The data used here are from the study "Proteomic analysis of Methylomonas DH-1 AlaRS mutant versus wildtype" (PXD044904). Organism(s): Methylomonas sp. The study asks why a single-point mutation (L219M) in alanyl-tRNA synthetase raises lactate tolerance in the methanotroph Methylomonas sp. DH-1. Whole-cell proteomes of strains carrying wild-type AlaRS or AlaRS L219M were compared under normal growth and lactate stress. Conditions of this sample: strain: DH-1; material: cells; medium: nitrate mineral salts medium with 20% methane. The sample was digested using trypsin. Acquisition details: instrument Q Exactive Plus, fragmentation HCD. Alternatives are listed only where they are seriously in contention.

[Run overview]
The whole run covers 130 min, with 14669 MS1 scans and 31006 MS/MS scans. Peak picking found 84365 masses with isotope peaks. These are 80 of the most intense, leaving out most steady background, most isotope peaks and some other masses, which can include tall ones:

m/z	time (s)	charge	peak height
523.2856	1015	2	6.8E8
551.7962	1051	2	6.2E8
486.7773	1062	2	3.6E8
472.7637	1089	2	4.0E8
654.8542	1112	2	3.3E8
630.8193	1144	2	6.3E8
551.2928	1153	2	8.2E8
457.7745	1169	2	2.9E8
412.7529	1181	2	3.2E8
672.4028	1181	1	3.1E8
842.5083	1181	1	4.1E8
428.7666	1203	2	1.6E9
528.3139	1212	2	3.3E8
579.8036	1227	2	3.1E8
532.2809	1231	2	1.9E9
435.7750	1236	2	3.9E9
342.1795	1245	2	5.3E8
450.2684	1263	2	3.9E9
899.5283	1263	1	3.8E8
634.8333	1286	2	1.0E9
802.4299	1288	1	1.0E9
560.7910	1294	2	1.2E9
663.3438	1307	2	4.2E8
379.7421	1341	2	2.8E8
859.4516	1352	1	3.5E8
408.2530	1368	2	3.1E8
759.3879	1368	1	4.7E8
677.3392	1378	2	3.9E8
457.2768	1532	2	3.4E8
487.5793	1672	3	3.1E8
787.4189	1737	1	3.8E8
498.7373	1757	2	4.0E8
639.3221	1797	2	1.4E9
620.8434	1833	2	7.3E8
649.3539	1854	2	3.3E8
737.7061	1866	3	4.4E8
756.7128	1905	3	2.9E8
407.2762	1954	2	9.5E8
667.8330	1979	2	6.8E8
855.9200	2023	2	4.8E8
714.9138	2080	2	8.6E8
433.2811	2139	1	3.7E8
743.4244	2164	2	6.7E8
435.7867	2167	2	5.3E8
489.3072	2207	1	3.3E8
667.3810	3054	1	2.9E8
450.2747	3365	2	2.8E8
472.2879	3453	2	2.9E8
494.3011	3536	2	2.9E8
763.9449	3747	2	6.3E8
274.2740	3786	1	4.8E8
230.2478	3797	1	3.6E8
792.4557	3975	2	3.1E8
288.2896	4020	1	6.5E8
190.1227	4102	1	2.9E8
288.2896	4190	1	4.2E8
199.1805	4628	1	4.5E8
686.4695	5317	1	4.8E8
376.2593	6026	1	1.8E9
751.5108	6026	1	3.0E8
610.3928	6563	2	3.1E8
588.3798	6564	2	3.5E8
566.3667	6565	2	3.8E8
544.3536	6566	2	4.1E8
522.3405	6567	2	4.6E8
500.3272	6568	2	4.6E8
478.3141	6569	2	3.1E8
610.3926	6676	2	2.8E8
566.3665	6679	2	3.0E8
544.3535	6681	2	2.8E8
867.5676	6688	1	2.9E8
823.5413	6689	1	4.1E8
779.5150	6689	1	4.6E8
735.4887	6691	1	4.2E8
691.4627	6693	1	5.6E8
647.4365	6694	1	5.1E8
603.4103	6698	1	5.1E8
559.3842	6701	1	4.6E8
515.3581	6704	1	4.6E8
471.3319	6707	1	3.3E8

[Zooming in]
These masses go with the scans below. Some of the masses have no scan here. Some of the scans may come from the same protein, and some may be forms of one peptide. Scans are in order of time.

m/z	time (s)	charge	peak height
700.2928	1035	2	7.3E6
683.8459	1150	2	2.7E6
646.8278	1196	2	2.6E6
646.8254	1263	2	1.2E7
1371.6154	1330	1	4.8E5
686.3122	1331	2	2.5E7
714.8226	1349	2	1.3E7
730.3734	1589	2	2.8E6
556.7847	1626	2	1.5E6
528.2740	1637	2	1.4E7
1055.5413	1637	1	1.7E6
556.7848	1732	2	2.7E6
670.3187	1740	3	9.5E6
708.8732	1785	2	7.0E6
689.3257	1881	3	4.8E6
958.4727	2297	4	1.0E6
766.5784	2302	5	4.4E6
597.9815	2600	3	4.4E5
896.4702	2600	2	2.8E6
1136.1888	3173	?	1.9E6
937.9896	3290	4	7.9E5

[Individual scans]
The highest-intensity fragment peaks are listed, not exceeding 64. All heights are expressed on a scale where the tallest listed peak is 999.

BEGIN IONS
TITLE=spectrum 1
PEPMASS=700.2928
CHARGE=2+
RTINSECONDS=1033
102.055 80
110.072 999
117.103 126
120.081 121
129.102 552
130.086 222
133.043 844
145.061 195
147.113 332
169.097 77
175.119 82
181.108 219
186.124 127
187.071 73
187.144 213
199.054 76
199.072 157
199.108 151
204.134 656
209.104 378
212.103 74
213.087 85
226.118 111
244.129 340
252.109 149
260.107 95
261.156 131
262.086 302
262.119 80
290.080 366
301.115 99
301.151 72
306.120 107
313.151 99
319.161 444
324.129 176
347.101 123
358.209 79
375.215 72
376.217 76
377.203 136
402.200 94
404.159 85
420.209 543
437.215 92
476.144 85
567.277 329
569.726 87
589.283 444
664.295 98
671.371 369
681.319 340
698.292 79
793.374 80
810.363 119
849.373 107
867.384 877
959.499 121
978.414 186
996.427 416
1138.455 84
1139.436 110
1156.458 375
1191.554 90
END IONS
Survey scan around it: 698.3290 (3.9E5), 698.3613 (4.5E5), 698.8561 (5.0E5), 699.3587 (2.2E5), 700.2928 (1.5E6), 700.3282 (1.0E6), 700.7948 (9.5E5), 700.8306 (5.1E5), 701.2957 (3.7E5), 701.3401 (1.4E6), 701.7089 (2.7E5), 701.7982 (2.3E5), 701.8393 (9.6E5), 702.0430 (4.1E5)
Assigned peaks:
147.113	y1 +K
204.134	y2 +G
319.161	y3 +D
420.209	y4 +T
567.277	y5 +F
681.319	y6 +N
810.363	y7 +E
867.384	y8 +G
996.427	y9 +E
1156.458	y10 +C(+57.02)
145.061	b2 +SG
244.129	b3 +V
404.159	b4 +C(+57.02)
129.102	y1-H2O
130.086	y1-NH3
186.124	y2-H2O
301.151	y3-H2O
402.200	y4-H2O
664.295	y6-NH3
849.373	y8-H2O
978.414	y9-H2O
1138.455	y10-H2O
1139.436	y10-NH3
569.726	y10-H2O++
226.118	b3-H2O
187.071	internal EG
260.107	internal VC(+57.02)
262.086	internal C(+57.02)E-CO
262.119	internal NF
290.080	internal C(+57.02)E
301.115	internal GEN
347.101	internal C(+57.02)EG
476.144	internal C(+57.02)EGE
102.055	imm. E
120.081	imm. F
133.043	imm. C(cam)
Sequences that fit:
* SGVC(+57.02)EGENFTDGK 0.99
From: Trigger factor (tig, A0A177MXL5, Methylomonas koyamae)

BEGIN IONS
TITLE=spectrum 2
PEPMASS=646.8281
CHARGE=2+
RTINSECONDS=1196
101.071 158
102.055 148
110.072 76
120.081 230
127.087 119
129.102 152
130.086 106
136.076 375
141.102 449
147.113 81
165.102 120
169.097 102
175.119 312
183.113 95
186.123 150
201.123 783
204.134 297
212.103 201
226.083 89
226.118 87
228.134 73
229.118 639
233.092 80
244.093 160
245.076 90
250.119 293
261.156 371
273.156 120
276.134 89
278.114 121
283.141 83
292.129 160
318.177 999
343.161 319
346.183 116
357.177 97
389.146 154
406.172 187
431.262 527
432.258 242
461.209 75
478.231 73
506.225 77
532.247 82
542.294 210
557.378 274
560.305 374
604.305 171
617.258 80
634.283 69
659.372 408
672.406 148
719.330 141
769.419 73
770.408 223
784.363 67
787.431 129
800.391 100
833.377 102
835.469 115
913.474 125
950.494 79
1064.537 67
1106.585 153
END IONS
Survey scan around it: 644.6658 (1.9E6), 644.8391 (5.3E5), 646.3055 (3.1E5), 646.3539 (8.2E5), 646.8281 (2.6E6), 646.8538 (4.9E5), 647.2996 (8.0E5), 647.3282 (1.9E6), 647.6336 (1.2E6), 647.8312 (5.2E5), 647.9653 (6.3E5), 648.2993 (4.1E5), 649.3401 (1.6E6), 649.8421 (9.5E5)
Assigned peaks: nothing assigned
Sequences that fit: no reliable match

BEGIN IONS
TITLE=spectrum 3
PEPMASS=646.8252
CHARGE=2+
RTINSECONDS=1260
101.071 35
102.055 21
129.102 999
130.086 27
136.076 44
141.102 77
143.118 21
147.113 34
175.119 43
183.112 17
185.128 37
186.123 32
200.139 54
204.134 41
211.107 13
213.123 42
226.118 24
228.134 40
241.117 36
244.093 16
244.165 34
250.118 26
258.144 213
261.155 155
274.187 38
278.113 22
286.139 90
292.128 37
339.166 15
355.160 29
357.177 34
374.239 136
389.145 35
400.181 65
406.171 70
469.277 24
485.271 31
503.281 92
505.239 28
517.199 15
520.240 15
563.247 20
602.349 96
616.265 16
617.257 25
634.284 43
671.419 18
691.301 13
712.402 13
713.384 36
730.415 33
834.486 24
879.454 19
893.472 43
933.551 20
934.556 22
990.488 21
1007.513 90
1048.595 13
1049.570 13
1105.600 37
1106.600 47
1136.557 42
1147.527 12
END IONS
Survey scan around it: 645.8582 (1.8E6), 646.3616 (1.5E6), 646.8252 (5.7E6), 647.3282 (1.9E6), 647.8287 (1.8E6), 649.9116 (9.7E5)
Assigned peaks:
147.113	y1 +K
204.134	y2 +G
261.155	y3 +G
374.239	y4 +I
503.281	y5 +E
602.349	y6 +V
730.415	y7 +Q
893.472	y8 +Y
1007.513	y9 +N
1136.557	y10 +E
286.139	b2 +(+57.02)-VE
400.181	b3 +N
563.247	b4 +Y
691.301	b5 +Q
130.086	y1-NH3
186.123	y2-H2O
485.271	y5-H2O
712.402	y7-H2O
713.384	y7-NH3
990.488	y9-NH3
129.102	a1
258.144	a2
200.139	internal QV-CO
228.134	internal QV
244.093	internal EN
250.118	internal NY-CO
278.113	internal NY
292.128	internal YQ
339.166	internal QVE-H2O
357.177	internal QVE
406.171	internal NYQ
505.239	internal NYQV
520.240	internal YQVE
101.071	imm. Q
102.055	imm. E
136.076	imm. Y
Sequences that fit:
* (+57.02)-VENYQVEIGGK 0.90
From: Trigger factor (tig, A0A177MXL5, Methylomonas koyamae)

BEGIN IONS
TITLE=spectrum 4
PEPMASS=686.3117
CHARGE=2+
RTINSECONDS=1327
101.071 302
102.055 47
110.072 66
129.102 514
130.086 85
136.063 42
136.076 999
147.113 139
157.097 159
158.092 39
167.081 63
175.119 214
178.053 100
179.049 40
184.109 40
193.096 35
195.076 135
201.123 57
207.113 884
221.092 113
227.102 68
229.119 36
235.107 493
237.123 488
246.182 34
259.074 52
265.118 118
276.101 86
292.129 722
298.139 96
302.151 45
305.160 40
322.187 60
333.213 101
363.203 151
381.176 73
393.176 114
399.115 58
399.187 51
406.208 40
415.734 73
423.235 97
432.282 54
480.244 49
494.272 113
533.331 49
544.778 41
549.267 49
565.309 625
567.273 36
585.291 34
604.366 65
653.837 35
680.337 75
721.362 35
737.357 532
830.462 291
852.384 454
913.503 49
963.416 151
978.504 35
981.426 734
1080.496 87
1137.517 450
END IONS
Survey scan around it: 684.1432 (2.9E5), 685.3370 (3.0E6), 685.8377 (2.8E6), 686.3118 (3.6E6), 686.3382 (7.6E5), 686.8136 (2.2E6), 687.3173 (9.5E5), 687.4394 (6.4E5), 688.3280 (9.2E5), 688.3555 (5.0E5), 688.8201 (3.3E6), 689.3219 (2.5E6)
Assigned peaks:
175.119	y1 +R
322.187	y2 +F
423.235	y3 +T
494.272	y4 +A
565.309	y5 +A
680.337	y6 +D
737.357	y7 +G
852.384	y8 +D
981.426	y9 +E
1080.496	y10 +V
1137.517	y11 +G
235.107	b2 +AY
292.129	b3 +G
158.092	y1-NH3
305.160	y2-NH3
406.208	y3-NH3
963.416	y9-H2O
207.113	a2
129.102	internal GV-CO
157.097	internal GV
193.096	internal YG-CO
201.123	internal VE-CO
221.092	internal YG
229.119	internal VE
102.055	imm. E
136.076	imm. Y
Sequences that fit:
* AYGVEDGDAATFR 0.99
From: Trigger factor (tig, A0A177MXL5, Methylomonas koyamae)
Apparently also in the isolation window: TYQM(+15.99)PEATVSVK, charge 2, m/z 685.34; its peaks: y1 147.113, y2 246.182, b2 265.118, y3 333.213, b3 393.176, y4 432.282, y5 533.331, y6 604.366, y8 830.462

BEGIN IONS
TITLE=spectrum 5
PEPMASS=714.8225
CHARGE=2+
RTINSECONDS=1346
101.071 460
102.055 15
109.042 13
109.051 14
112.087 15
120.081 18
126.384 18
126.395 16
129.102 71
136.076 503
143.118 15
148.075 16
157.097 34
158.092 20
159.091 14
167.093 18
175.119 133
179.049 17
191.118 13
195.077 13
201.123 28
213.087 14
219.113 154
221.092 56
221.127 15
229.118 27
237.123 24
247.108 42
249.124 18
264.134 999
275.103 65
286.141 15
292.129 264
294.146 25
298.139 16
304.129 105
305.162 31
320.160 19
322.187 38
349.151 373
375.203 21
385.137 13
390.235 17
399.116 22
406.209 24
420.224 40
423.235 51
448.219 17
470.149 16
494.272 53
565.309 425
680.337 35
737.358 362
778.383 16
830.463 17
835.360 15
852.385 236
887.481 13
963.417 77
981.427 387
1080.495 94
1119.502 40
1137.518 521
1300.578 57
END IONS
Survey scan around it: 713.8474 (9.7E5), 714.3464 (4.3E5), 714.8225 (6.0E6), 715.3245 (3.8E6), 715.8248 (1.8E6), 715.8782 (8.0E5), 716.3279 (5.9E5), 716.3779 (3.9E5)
Against scan 4, the neutral mass is about 57.02 Da heavier. The peaks in common include scan 4's y4, y5, y6, y7, y8, y9, y10 and y11. Shifted by that mass: scan 4's b2 to 292.129, b3 to 349.151.
Assigned peaks:
175.119	y1 +R
322.187	y2 +F
423.235	y3 +T
494.272	y4 +A
565.309	y5 +A
680.337	y6 +D
737.358	y7 +G
852.385	y8 +D
981.427	y9 +E
1080.495	y10 +V
1137.518	y11 +G
1300.578	y12 +Y
292.129	b2 +(+57.02)-AY
349.151	b3 +G
448.219	b4 +V
158.092	y1-NH3
305.162	y2-NH3
406.209	y3-NH3
835.360	y8-NH3
963.417	y9-H2O
1119.502	y11-H2O
101.071	a1
264.134	a2
420.224	a4
129.102	internal GV-CO
157.097	internal GV
201.123	internal VE-CO
221.092	internal YG
221.127	internal TF-CO
229.118	internal VE
249.124	internal TF
286.141	internal GVE
320.160	internal YGV
102.055	imm. E
112.087	imm. R-NH3
120.081	imm. F
136.076	imm. Y
Sequences that fit:
* (+57.02)-AYGVEDGDAATFR 0.85
* other 0.15
From: Trigger factor (tig, A0A177MXL5, Methylomonas koyamae)

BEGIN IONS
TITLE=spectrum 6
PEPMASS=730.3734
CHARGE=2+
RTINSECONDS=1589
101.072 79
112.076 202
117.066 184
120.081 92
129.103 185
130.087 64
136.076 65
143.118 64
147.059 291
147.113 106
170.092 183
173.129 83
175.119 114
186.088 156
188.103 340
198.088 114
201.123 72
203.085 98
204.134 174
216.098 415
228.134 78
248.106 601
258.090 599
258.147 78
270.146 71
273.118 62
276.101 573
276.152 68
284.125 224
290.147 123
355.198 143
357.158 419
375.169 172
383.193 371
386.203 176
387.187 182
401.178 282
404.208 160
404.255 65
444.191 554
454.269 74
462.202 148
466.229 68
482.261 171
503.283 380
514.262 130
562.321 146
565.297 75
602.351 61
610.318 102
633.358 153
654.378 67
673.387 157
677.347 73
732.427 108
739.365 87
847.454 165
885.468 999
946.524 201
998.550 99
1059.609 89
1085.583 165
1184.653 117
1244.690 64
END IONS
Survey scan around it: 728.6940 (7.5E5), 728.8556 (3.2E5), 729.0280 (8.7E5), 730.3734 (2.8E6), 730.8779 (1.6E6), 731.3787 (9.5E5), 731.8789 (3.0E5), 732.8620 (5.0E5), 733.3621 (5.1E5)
Assigned peaks:
147.113	y1 +K
503.283	y4 +VQE
602.351	y5 +V
673.387	y6 +A
885.468	y8 +PD
998.550	y9 +I
1085.583	y10 +S
1184.653	y11 +V
276.101	b2 +(+43.01)-MT
375.169	b3 +V
462.202	b4 +S
129.103	y1-H2O
130.087	y1-NH3
258.147	y2-H2O
386.203	y3-H2O
387.187	y3-NH3
258.090	b2-H2O
357.158	b3-H2O
444.191	b4-H2O
147.059	a1
248.106	a2
173.129	internal TV-CO
201.123	internal TV
228.134	internal VQ
284.125	internal PDA
383.193	internal PDAV
482.261	internal PDAVV
610.318	internal PDAVVQ
101.072	imm. Q
Sequences that fit:
* (+43.01)-MTVSIPDAVVQEK 0.85
* other 0.15
From: Trigger factor (tig, A0A177MXL5, Methylomonas koyamae)

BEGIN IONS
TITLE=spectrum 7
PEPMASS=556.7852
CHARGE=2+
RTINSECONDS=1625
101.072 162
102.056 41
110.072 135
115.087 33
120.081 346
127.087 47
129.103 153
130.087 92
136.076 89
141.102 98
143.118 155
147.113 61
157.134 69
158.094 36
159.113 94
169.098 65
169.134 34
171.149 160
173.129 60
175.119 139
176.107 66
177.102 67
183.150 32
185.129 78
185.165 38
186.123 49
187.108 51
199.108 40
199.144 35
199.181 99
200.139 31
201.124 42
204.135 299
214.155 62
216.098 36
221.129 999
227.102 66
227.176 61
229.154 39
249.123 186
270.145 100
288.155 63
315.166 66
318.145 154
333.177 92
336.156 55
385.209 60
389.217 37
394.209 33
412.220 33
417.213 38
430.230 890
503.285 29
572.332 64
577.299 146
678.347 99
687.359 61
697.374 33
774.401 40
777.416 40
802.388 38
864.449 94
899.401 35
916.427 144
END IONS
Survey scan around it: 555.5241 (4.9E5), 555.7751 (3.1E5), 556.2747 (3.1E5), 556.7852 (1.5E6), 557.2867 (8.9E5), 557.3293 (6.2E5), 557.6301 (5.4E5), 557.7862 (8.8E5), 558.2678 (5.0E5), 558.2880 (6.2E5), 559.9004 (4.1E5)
Assigned peaks:
147.113	y1 +K
333.177	y2 +E(+57.02)
430.230	y3 +P
577.299	y4 +F
678.347	y5 +T
777.416	y6 +V
864.449	y7 +S
249.123	b2 +TF
336.156	b3 +S
129.103	y1-H2O
130.087	y1-NH3
315.166	y2-H2O
412.220	y3-H2O
318.145	b3-H2O
417.213	b4-H2O
221.129	a2
159.113	internal SV-CO
169.098	internal SV-H2O
173.129	internal VT-CO
187.108	internal SV
201.124	internal VT
270.145	internal SVT-H2O
288.155	internal SVT
120.081	imm. F
Sequences that fit:
* TFSVTFPE(+57.02)K 0.65
* TFSVTFPEK(+57.02) 0.10
* other 0.25
Too few site-determining ions to place the modification firmly.
From: Trigger factor (tig, A0A177MXL5, Methylomonas koyamae), if the peptide is right

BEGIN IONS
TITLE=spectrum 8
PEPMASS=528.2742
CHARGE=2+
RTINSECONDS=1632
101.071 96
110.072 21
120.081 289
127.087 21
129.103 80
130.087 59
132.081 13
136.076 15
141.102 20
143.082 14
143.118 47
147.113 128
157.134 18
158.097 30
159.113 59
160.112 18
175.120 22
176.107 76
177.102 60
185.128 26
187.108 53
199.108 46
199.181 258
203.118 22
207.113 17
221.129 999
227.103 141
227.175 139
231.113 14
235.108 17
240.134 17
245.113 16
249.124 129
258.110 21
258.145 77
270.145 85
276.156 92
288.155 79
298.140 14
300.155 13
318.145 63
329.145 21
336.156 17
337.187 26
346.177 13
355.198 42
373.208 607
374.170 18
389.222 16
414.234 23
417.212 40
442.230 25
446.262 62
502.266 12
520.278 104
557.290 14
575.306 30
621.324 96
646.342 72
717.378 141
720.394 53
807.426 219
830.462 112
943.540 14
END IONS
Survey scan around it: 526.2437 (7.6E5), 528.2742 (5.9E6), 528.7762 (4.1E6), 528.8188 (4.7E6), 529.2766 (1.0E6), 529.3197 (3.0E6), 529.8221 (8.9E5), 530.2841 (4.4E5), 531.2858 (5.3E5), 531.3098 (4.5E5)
Assigned peaks:
147.113	y1 +K
276.156	y2 +E
373.208	y3 +P
520.278	y4 +F
621.324	y5 +T
720.394	y6 +V
807.426	y7 +S
249.124	b2 +TF
336.156	b3 +S
129.103	y1-H2O
130.087	y1-NH3
258.145	y2-H2O
355.198	y3-H2O
502.266	y4-H2O
231.113	b2-H2O
318.145	b3-H2O
417.212	b4-H2O
221.129	a2
159.113	internal SV-CO
187.108	internal SV
199.108	internal PE-CO
207.113	internal FS-CO
227.103	internal PE
235.108	internal FS
270.145	internal SVT-H2O
288.155	internal SVT
346.177	internal TFP
374.170	internal FPE
120.081	imm. F
Sequences that fit:
* TFSVTFPEK 0.99
From: Trigger factor (tig, A0A177MXL5, Methylomonas koyamae)
Apparently also in the isolation window: LLIAAEGLEK, charge 2, m/z 528.82; its peaks: b2 227.175, y4 446.262, y5 575.306, y6 646.342, y7 717.378, y8 830.462

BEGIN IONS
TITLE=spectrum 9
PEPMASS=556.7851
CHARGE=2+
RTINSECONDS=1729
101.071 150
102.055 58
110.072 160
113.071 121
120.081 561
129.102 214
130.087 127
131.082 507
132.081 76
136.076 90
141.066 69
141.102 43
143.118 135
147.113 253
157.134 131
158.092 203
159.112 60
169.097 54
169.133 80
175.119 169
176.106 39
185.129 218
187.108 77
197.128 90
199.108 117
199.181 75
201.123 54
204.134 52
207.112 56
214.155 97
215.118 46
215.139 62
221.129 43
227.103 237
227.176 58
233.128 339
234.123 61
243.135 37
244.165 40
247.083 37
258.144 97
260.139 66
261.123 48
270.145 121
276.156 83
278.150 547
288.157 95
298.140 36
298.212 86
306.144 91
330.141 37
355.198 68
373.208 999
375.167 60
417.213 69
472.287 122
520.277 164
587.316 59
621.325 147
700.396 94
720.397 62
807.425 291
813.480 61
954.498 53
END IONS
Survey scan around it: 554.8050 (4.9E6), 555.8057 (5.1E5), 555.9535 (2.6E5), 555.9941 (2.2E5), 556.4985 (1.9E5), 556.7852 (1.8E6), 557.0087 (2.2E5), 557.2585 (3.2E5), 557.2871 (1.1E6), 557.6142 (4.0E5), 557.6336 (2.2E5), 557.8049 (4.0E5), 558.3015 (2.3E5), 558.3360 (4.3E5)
Compared with scan 8, this peptide measures about 57.02 Da heavier. The peaks in common include that scan's y1, y2, y3, y4, y5, y6 and y7. Shifted by that mass: that scan's b2 to 306.144.
Assigned peaks:
147.113	y1 +K
276.156	y2 +E
373.208	y3 +P
520.277	y4 +F
621.325	y5 +T
720.397	y6 +V
807.425	y7 +S
954.498	y8 +F
306.144	b2 +(+57.02)-TF
129.102	y1-H2O
130.087	y1-NH3
258.144	y2-H2O
355.198	y3-H2O
375.167	b3-H2O
131.082	a1
278.150	a2
159.112	internal SV-CO
169.097	internal SV-H2O
187.108	internal SV
199.108	internal PE-CO
201.123	internal VT
227.103	internal PE
270.145	internal SVT-H2O
288.157	internal SVT
102.055	imm. E
120.081	imm. F
Sequences that fit:
* (+57.02)-TFSVTFPEK 0.85
* other 0.15
From: Trigger factor (tig, A0A177MXL5, Methylomonas koyamae)

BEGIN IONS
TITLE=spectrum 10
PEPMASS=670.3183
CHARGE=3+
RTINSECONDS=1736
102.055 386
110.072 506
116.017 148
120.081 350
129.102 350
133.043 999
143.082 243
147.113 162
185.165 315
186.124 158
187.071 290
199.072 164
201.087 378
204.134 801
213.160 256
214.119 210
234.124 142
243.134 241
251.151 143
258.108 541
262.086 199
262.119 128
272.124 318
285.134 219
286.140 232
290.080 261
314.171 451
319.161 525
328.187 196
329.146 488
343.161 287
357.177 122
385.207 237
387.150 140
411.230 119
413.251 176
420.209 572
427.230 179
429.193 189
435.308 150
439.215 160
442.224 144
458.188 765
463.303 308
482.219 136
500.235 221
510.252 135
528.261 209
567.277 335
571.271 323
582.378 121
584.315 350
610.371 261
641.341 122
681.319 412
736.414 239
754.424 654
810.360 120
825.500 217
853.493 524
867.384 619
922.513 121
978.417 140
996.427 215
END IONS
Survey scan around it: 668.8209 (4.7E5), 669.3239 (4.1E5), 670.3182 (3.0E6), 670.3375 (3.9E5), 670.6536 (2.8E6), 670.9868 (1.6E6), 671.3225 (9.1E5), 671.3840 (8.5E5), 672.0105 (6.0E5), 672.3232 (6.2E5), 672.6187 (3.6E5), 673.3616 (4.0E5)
Compared with scan 1, this peptide measures about 609.36 Da heavier. Recurring here: that scan's y2, y3, y4, y5, y6, y7, y8 and y9. Shifted by that mass: scan 1's b2 to 754.424 (b7 here), b3 to 853.493 (b8 here).
Assigned peaks:
147.113	y1 +K
204.134	y2 +G
319.161	y3 +D
420.209	y4 +T
567.277	y5 +F
681.319	y6 +N
810.360	y7 +E
867.384	y8 +G
996.427	y9 +E
213.160	b2 +VL
463.303	b4 +IH
610.371	b5 +F
754.424	b7 +SG
853.493	b8 +V
129.102	y1-H2O
186.124	y2-H2O
978.417	y9-H2O
736.414	b7-H2O
185.165	a2
435.308	a4
582.378	a5
825.500	a8
102.055	imm. E
110.072	imm. H
120.081	imm. F
133.043	imm. C(cam)
Sequences that fit:
* VLIHFSGVC(+57.02)EGENFTDGK 0.99
From: Trigger factor (tig, A0A177MXL5, Methylomonas koyamae)

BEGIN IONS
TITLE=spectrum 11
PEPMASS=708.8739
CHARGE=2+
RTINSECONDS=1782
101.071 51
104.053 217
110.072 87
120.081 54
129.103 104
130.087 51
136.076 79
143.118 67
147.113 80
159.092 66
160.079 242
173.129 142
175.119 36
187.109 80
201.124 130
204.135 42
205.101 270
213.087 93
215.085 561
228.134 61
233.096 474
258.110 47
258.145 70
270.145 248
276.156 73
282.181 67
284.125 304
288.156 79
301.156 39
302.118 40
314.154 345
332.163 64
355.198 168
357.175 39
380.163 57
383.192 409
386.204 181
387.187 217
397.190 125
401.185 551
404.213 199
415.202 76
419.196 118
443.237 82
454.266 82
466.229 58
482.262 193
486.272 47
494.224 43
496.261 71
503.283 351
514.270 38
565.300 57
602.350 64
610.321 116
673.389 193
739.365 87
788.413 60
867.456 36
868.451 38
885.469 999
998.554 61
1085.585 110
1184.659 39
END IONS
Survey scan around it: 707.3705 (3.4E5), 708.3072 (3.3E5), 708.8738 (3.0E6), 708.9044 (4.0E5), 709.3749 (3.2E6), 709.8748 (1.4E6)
Relative to scan 6, this peptide measures about 43.00 Da lighter. Recurring here: that scan's y1, y4, y5, y6, y8, y9, y10 and y11. Shifted by that mass: that scan's b2 to 233.096, b3 to 332.163, b4 to 419.196.
Assigned peaks:
147.113	y1 +K
276.156	y2 +E
404.213	y3 +Q
503.283	y4 +V
602.350	y5 +V
673.389	y6 +A
788.413	y7 +D
885.469	y8 +P
443.237	y8++
998.554	y9 +I
1085.585	y10 +S
1184.659	y11 +V
233.096	b2 +MT
332.163	b3 +V
419.196	b4 +S
129.103	y1-H2O
130.087	y1-NH3
258.145	y2-H2O
386.204	y3-H2O
387.187	y3-NH3
867.456	y8-H2O
215.085	b2-H2O
314.154	b3-H2O
401.185	b4-H2O
514.270	b5-H2O
205.101	a2
173.129	internal TV-CO
187.109	internal VS
201.124	internal TV
213.087	internal PD
228.134	internal VQ
258.110	internal QE
270.145	internal TVS-H2O
284.125	internal PDA
288.156	internal TVS
357.175	internal VQE
383.192	internal PDAV
482.262	internal PDAVV
610.321	internal PDAVVQ
101.071	imm. Q
104.053	imm. M
Sequences that fit:
* MTVSIPDAVVQEK 0.99
From: Trigger factor (tig, A0A177MXL5, Methylomonas koyamae)

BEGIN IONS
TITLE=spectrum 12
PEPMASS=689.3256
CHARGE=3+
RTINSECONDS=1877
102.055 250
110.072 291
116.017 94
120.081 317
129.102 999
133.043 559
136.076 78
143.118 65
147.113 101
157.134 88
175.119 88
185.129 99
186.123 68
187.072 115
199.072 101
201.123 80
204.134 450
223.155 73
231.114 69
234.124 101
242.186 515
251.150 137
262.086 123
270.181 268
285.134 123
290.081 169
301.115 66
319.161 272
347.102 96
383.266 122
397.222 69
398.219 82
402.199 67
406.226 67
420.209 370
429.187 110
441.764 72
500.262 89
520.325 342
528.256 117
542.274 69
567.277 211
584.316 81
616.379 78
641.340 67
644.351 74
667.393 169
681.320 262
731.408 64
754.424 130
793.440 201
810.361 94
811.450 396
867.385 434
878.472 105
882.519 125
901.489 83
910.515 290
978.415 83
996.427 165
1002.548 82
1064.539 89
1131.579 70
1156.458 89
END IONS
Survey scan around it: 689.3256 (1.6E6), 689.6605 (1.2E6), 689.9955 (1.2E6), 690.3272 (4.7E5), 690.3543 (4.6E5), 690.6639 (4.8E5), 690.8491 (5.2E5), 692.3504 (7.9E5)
Against scan 10, the neutral mass is about 57.02 Da heavier. Recurring here: scan 10's y2, y3, y4, y5, y6, y7, y8 and y9. Moved by the same mass: that scan's b2 to 270.181, b4 to 520.325, b5 to 667.393, b7 to 811.450, b8 to 910.515.
Assigned peaks:
147.113	y1 +K
204.134	y2 +G
319.161	y3 +D
420.209	y4 +T
567.277	y5 +F
681.320	y6 +N
810.361	y7 +E
867.385	y8 +G
996.427	y9 +E
1156.458	y10 +C(+57.02)
270.181	b2 +(+57.02)-VL
383.266	b3 +I
520.325	b4 +H
667.393	b5 +F
754.424	b6 +S
811.450	b7 +G
406.226	b7++
910.515	b8 +V
186.123	y2-H2O
402.199	y4-H2O
978.415	y9-H2O
793.440	b7-H2O
397.222	b7-H2O++
129.102	a1
242.186	a2
882.519	a8
187.072	internal EG
223.155	internal IH-CO
251.150	internal IH
262.086	internal C(+57.02)E-CO
285.134	internal HF
290.081	internal C(+57.02)E
301.115	internal GEN
347.102	internal C(+57.02)EG
398.219	internal IHF
429.187	internal HFSG
102.055	imm. E
110.072	imm. H
120.081	imm. F
133.043	imm. C(cam)
Sequences that fit:
* (+57.02)-VLIHFSGVC(+57.02)EGENFTDGK 0.75
* other 0.25
From: Trigger factor (tig, A0A177MXL5, Methylomonas koyamae), if the peptide is right

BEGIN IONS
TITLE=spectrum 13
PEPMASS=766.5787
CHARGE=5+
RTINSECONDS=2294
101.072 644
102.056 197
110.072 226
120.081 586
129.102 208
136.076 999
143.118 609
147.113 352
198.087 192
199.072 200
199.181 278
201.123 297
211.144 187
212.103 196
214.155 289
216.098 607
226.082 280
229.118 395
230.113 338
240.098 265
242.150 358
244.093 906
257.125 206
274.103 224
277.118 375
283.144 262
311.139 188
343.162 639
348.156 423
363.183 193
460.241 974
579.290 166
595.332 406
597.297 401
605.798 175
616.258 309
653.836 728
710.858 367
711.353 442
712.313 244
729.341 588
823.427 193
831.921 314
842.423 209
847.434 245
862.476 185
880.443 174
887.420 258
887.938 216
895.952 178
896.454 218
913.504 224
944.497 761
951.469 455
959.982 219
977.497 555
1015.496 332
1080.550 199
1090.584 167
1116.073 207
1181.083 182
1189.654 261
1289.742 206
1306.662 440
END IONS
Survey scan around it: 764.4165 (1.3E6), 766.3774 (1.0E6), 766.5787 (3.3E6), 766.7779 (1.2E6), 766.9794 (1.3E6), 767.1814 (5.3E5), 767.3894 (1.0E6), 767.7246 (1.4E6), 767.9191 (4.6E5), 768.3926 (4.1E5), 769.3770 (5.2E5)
Assigned peaks:
147.113	y1 +K
460.241	y4 +PSE
597.297	y5 +H
944.497	y8 +PHI
1306.662	y12
653.836	y12++
710.858	y13++ +N
831.921	y15++ +EL
895.952	y16++ +Q
959.982	y17++ +Q
1080.550	y19++ +LQ
1116.073	y20++ +A
244.093	b2 +NE
343.162	b3 +V
616.258	b6 +TGD
729.341	b7 +L
842.423	b8 +I
129.102	y1-H2O
579.290	y5-H2O
951.469	y17-NH3++
1015.496	y18-NH3++
226.082	b2-H2O
712.313	b7-NH3
216.098	a2
201.123	internal VT
212.103	internal NP
214.155	internal IQ-CO
229.118	internal EV
242.150	internal IQ
257.125	internal QQ
274.103	internal TGD
277.118	internal FE
283.144	internal YF-CO
311.139	internal YF
348.156	internal FEA
101.072	imm. Q
102.056	imm. E
110.072	imm. H
120.081	imm. F
136.076	imm. Y
711.353	y13++ M+1
896.454	y16++ M+1
Sequences that fit:
* NEVTGDLIQSTYFEALQQQELNPAGHPHIHPSEK with an M+1 precursor 0.98
From: Trigger factor (tig, A0A177MXL5, Methylomonas koyamae)

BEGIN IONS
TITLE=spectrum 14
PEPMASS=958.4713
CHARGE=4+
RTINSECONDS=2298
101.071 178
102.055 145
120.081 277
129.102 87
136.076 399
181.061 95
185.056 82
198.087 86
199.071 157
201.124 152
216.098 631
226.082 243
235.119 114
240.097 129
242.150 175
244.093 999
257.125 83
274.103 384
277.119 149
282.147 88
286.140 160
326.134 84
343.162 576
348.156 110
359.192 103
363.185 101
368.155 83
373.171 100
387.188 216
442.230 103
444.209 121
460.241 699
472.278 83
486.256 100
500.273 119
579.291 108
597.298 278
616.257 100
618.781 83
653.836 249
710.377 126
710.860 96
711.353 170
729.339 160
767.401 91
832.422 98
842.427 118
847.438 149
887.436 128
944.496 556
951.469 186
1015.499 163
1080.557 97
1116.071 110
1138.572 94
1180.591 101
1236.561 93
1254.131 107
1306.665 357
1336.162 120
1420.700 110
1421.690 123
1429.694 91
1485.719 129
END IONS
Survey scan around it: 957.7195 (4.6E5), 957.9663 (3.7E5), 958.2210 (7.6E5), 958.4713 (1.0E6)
Assigned peaks:
363.185	y3 +SEK
460.241	y4 +P
597.298	y5 +H
710.377	y6 +I
847.438	y7 +H
944.496	y8 +P
1138.572	y10 +GH
1306.665	y12 +PA
653.836	y12++
1420.700	y13 +N
710.860	y13++
767.401	y14++ +L
1080.557	y19++
1116.071	y20++ +A
1180.591	y21++ +E
1254.131	y22++ +F
1429.694	y25++ +STY
244.093	b2 +NE
343.162	b3 +V
444.209	b4 +T
616.257	b6 +GD
729.339	b7 +L
842.427	b8 +I
129.102	y1-H2O
442.230	y4-H2O
579.291	y5-H2O
887.436	y16-NH3++
951.469	y17-NH3++
1015.499	y18-NH3++
226.082	b2-H2O
326.134	b3-NH3
216.098	a2
201.124	internal VT
235.119	internal HP
242.150	internal IQ
257.125	internal QQ
274.103	internal TGD
277.119	internal FE
286.140	internal GDL
348.156	internal FEA
373.171	internal VTGD
387.188	internal EVTG
101.071	imm. Q
102.055	imm. E
120.081	imm. F
136.076	imm. Y
Sequences that fit:
* NEVTGDLIQSTYFEALQQQELNPAGHPHIHPSEK with an M+3 precursor 0.95
From: Trigger factor (tig, A0A177MXL5, Methylomonas koyamae)

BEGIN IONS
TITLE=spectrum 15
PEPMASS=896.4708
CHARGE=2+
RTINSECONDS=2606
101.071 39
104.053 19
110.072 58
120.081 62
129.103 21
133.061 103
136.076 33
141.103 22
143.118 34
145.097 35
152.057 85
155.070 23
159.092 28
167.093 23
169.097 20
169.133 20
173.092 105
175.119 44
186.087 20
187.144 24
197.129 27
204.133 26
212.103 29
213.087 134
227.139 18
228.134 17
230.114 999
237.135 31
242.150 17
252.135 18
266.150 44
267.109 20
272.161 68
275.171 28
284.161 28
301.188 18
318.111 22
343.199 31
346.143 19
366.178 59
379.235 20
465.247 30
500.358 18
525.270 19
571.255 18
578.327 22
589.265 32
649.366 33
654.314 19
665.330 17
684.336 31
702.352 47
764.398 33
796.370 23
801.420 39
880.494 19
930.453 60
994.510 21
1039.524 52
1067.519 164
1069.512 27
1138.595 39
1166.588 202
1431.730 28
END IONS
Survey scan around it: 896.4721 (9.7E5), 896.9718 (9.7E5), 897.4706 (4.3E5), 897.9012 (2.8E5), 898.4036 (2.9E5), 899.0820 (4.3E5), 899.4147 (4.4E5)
Assigned peaks:
133.061	y1 +N
230.114	y2 +P
343.199	y3 +I
173.092	b2 +TA
272.161	b3 +V
589.265	b6 +MDA
702.352	b7 +L
801.420	b8 +V
930.453	b9 +E
1067.519	b10 +H
1166.588	b11 +V
212.103	y2-H2O
213.087	y2-NH3
571.255	b6-H2O
684.336	b7-H2O
1431.730	b14-H2O
145.097	a2
1039.524	a10
1138.595	a11
169.133	internal VP-CO
197.129	internal VP
237.135	internal HV
266.150	internal PVS-H2O
267.109	internal EH
284.161	internal PVS
318.111	internal MDA
346.143	internal VMD
366.178	internal VEH
465.247	internal VEHV
104.053	imm. M
110.072	imm. H
Sequences that fit:
* TAVMDALVEHVPVSIPN 0.99
From: Trigger factor (tig, A0A177MXL5, Methylomonas koyamae)

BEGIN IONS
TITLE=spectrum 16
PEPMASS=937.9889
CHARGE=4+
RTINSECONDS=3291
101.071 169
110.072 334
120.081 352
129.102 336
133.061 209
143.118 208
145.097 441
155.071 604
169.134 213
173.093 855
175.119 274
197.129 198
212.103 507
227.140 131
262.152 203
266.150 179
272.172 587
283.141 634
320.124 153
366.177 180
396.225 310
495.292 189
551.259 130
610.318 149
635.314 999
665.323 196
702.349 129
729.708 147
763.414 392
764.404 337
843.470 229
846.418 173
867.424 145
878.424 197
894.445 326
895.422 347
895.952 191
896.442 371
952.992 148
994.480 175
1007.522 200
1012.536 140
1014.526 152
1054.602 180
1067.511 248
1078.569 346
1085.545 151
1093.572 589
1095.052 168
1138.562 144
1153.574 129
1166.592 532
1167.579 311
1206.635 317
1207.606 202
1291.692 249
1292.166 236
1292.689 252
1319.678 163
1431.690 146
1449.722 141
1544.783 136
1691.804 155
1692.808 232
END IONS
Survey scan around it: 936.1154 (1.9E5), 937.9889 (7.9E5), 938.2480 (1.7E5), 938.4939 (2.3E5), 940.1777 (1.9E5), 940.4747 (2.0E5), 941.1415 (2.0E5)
Assigned peaks:
175.119	y1 +R
635.314	y5
763.414	y6 +K
894.445	y7 +M
1007.522	y8 +L
1078.569	y9 +A
1206.635	y10 +Q
846.418	y14++
895.952	y15++ +V
1093.572	y19++
1291.692	y23++
173.093	b2 +TA
702.349	b7
1067.511	b10 +VEH
1166.592	b11 +V
1449.722	b14 +PVS
145.097	a2
283.141	internal PNA
366.177	internal VEH
396.225	internal IPNA
495.292	internal PNALV
610.318	internal PNALVD
101.071	imm. Q
110.072	imm. H
Sequences that fit:
* TAVMDALVEHVPVSIPNALVDQEIQALMKPYAER with an M+1 precursor 0.65
* TAVMDALVEHVPVSIPNALVDQ(+0.98)EIQALMKPYAER 0.05
* TAVMDALVEHVPVSIPN(+0.98)ALVDQEIQALMKPYAER 0.05
* TAVMDALVEHVPVSIPNALVDQEIQ(+0.98)ALMKPYAER 0.05
* other 0.20
From: Trigger factor (tig, A0A177MXL5, Methylomonas koyamae)

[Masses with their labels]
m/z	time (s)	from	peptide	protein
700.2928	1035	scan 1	SGVC(+57.02)EGENFTDGK	tig
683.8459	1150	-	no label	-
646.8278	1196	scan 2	no label	-
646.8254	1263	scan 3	(+57.02)-VENYQVEIGGK	tig
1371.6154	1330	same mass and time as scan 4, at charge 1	AYGVEDGDAATFR	tig
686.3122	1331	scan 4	AYGVEDGDAATFR	tig
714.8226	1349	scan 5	(+57.02)-AYGVEDGDAATFR	tig
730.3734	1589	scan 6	(+43.01)-MTVSIPDAVVQEK	tig
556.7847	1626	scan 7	TFSVTFPE(+57.02)K (uncertain)	tig, if the peptide is right
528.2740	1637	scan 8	TFSVTFPEK	tig
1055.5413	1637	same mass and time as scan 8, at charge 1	TFSVTFPEK	tig
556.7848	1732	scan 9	(+57.02)-TFSVTFPEK	tig
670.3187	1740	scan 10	VLIHFSGVC(+57.02)EGENFTDGK	tig
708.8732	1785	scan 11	MTVSIPDAVVQEK	tig
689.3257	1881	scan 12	(+57.02)-VLIHFSGVC(+57.02)EGENFTDGK (uncertain)	tig, if the peptide is right
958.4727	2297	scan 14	NEVTGDLIQSTYFEALQQQELNPAGHPHIHPSEK with an M+3 precursor	tig
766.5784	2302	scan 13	NEVTGDLIQSTYFEALQQQELNPAGHPHIHPSEK with an M+1 precursor	tig
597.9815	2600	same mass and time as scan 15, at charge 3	TAVMDALVEHVPVSIPN	tig
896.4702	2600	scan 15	TAVMDALVEHVPVSIPN	tig
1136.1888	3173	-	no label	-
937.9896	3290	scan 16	TAVMDALVEHVPVSIPNALVDQEIQALMKPYAER with an M+1 precursor (modification uncertain)	tig

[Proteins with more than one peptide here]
- Scans 1, 3, 4, 5, 6, 8, 9, 10, 11, 13, 14, 15 and 16: 9 peptides of Trigger factor (tig, A0A177MXL5, Methylomonas koyamae). These scans cover residues 15-27, 64-97, 162-190, 210-218, 253-265 and 286-319 of its 430 residues. Scans 7 and 12 may belong here too.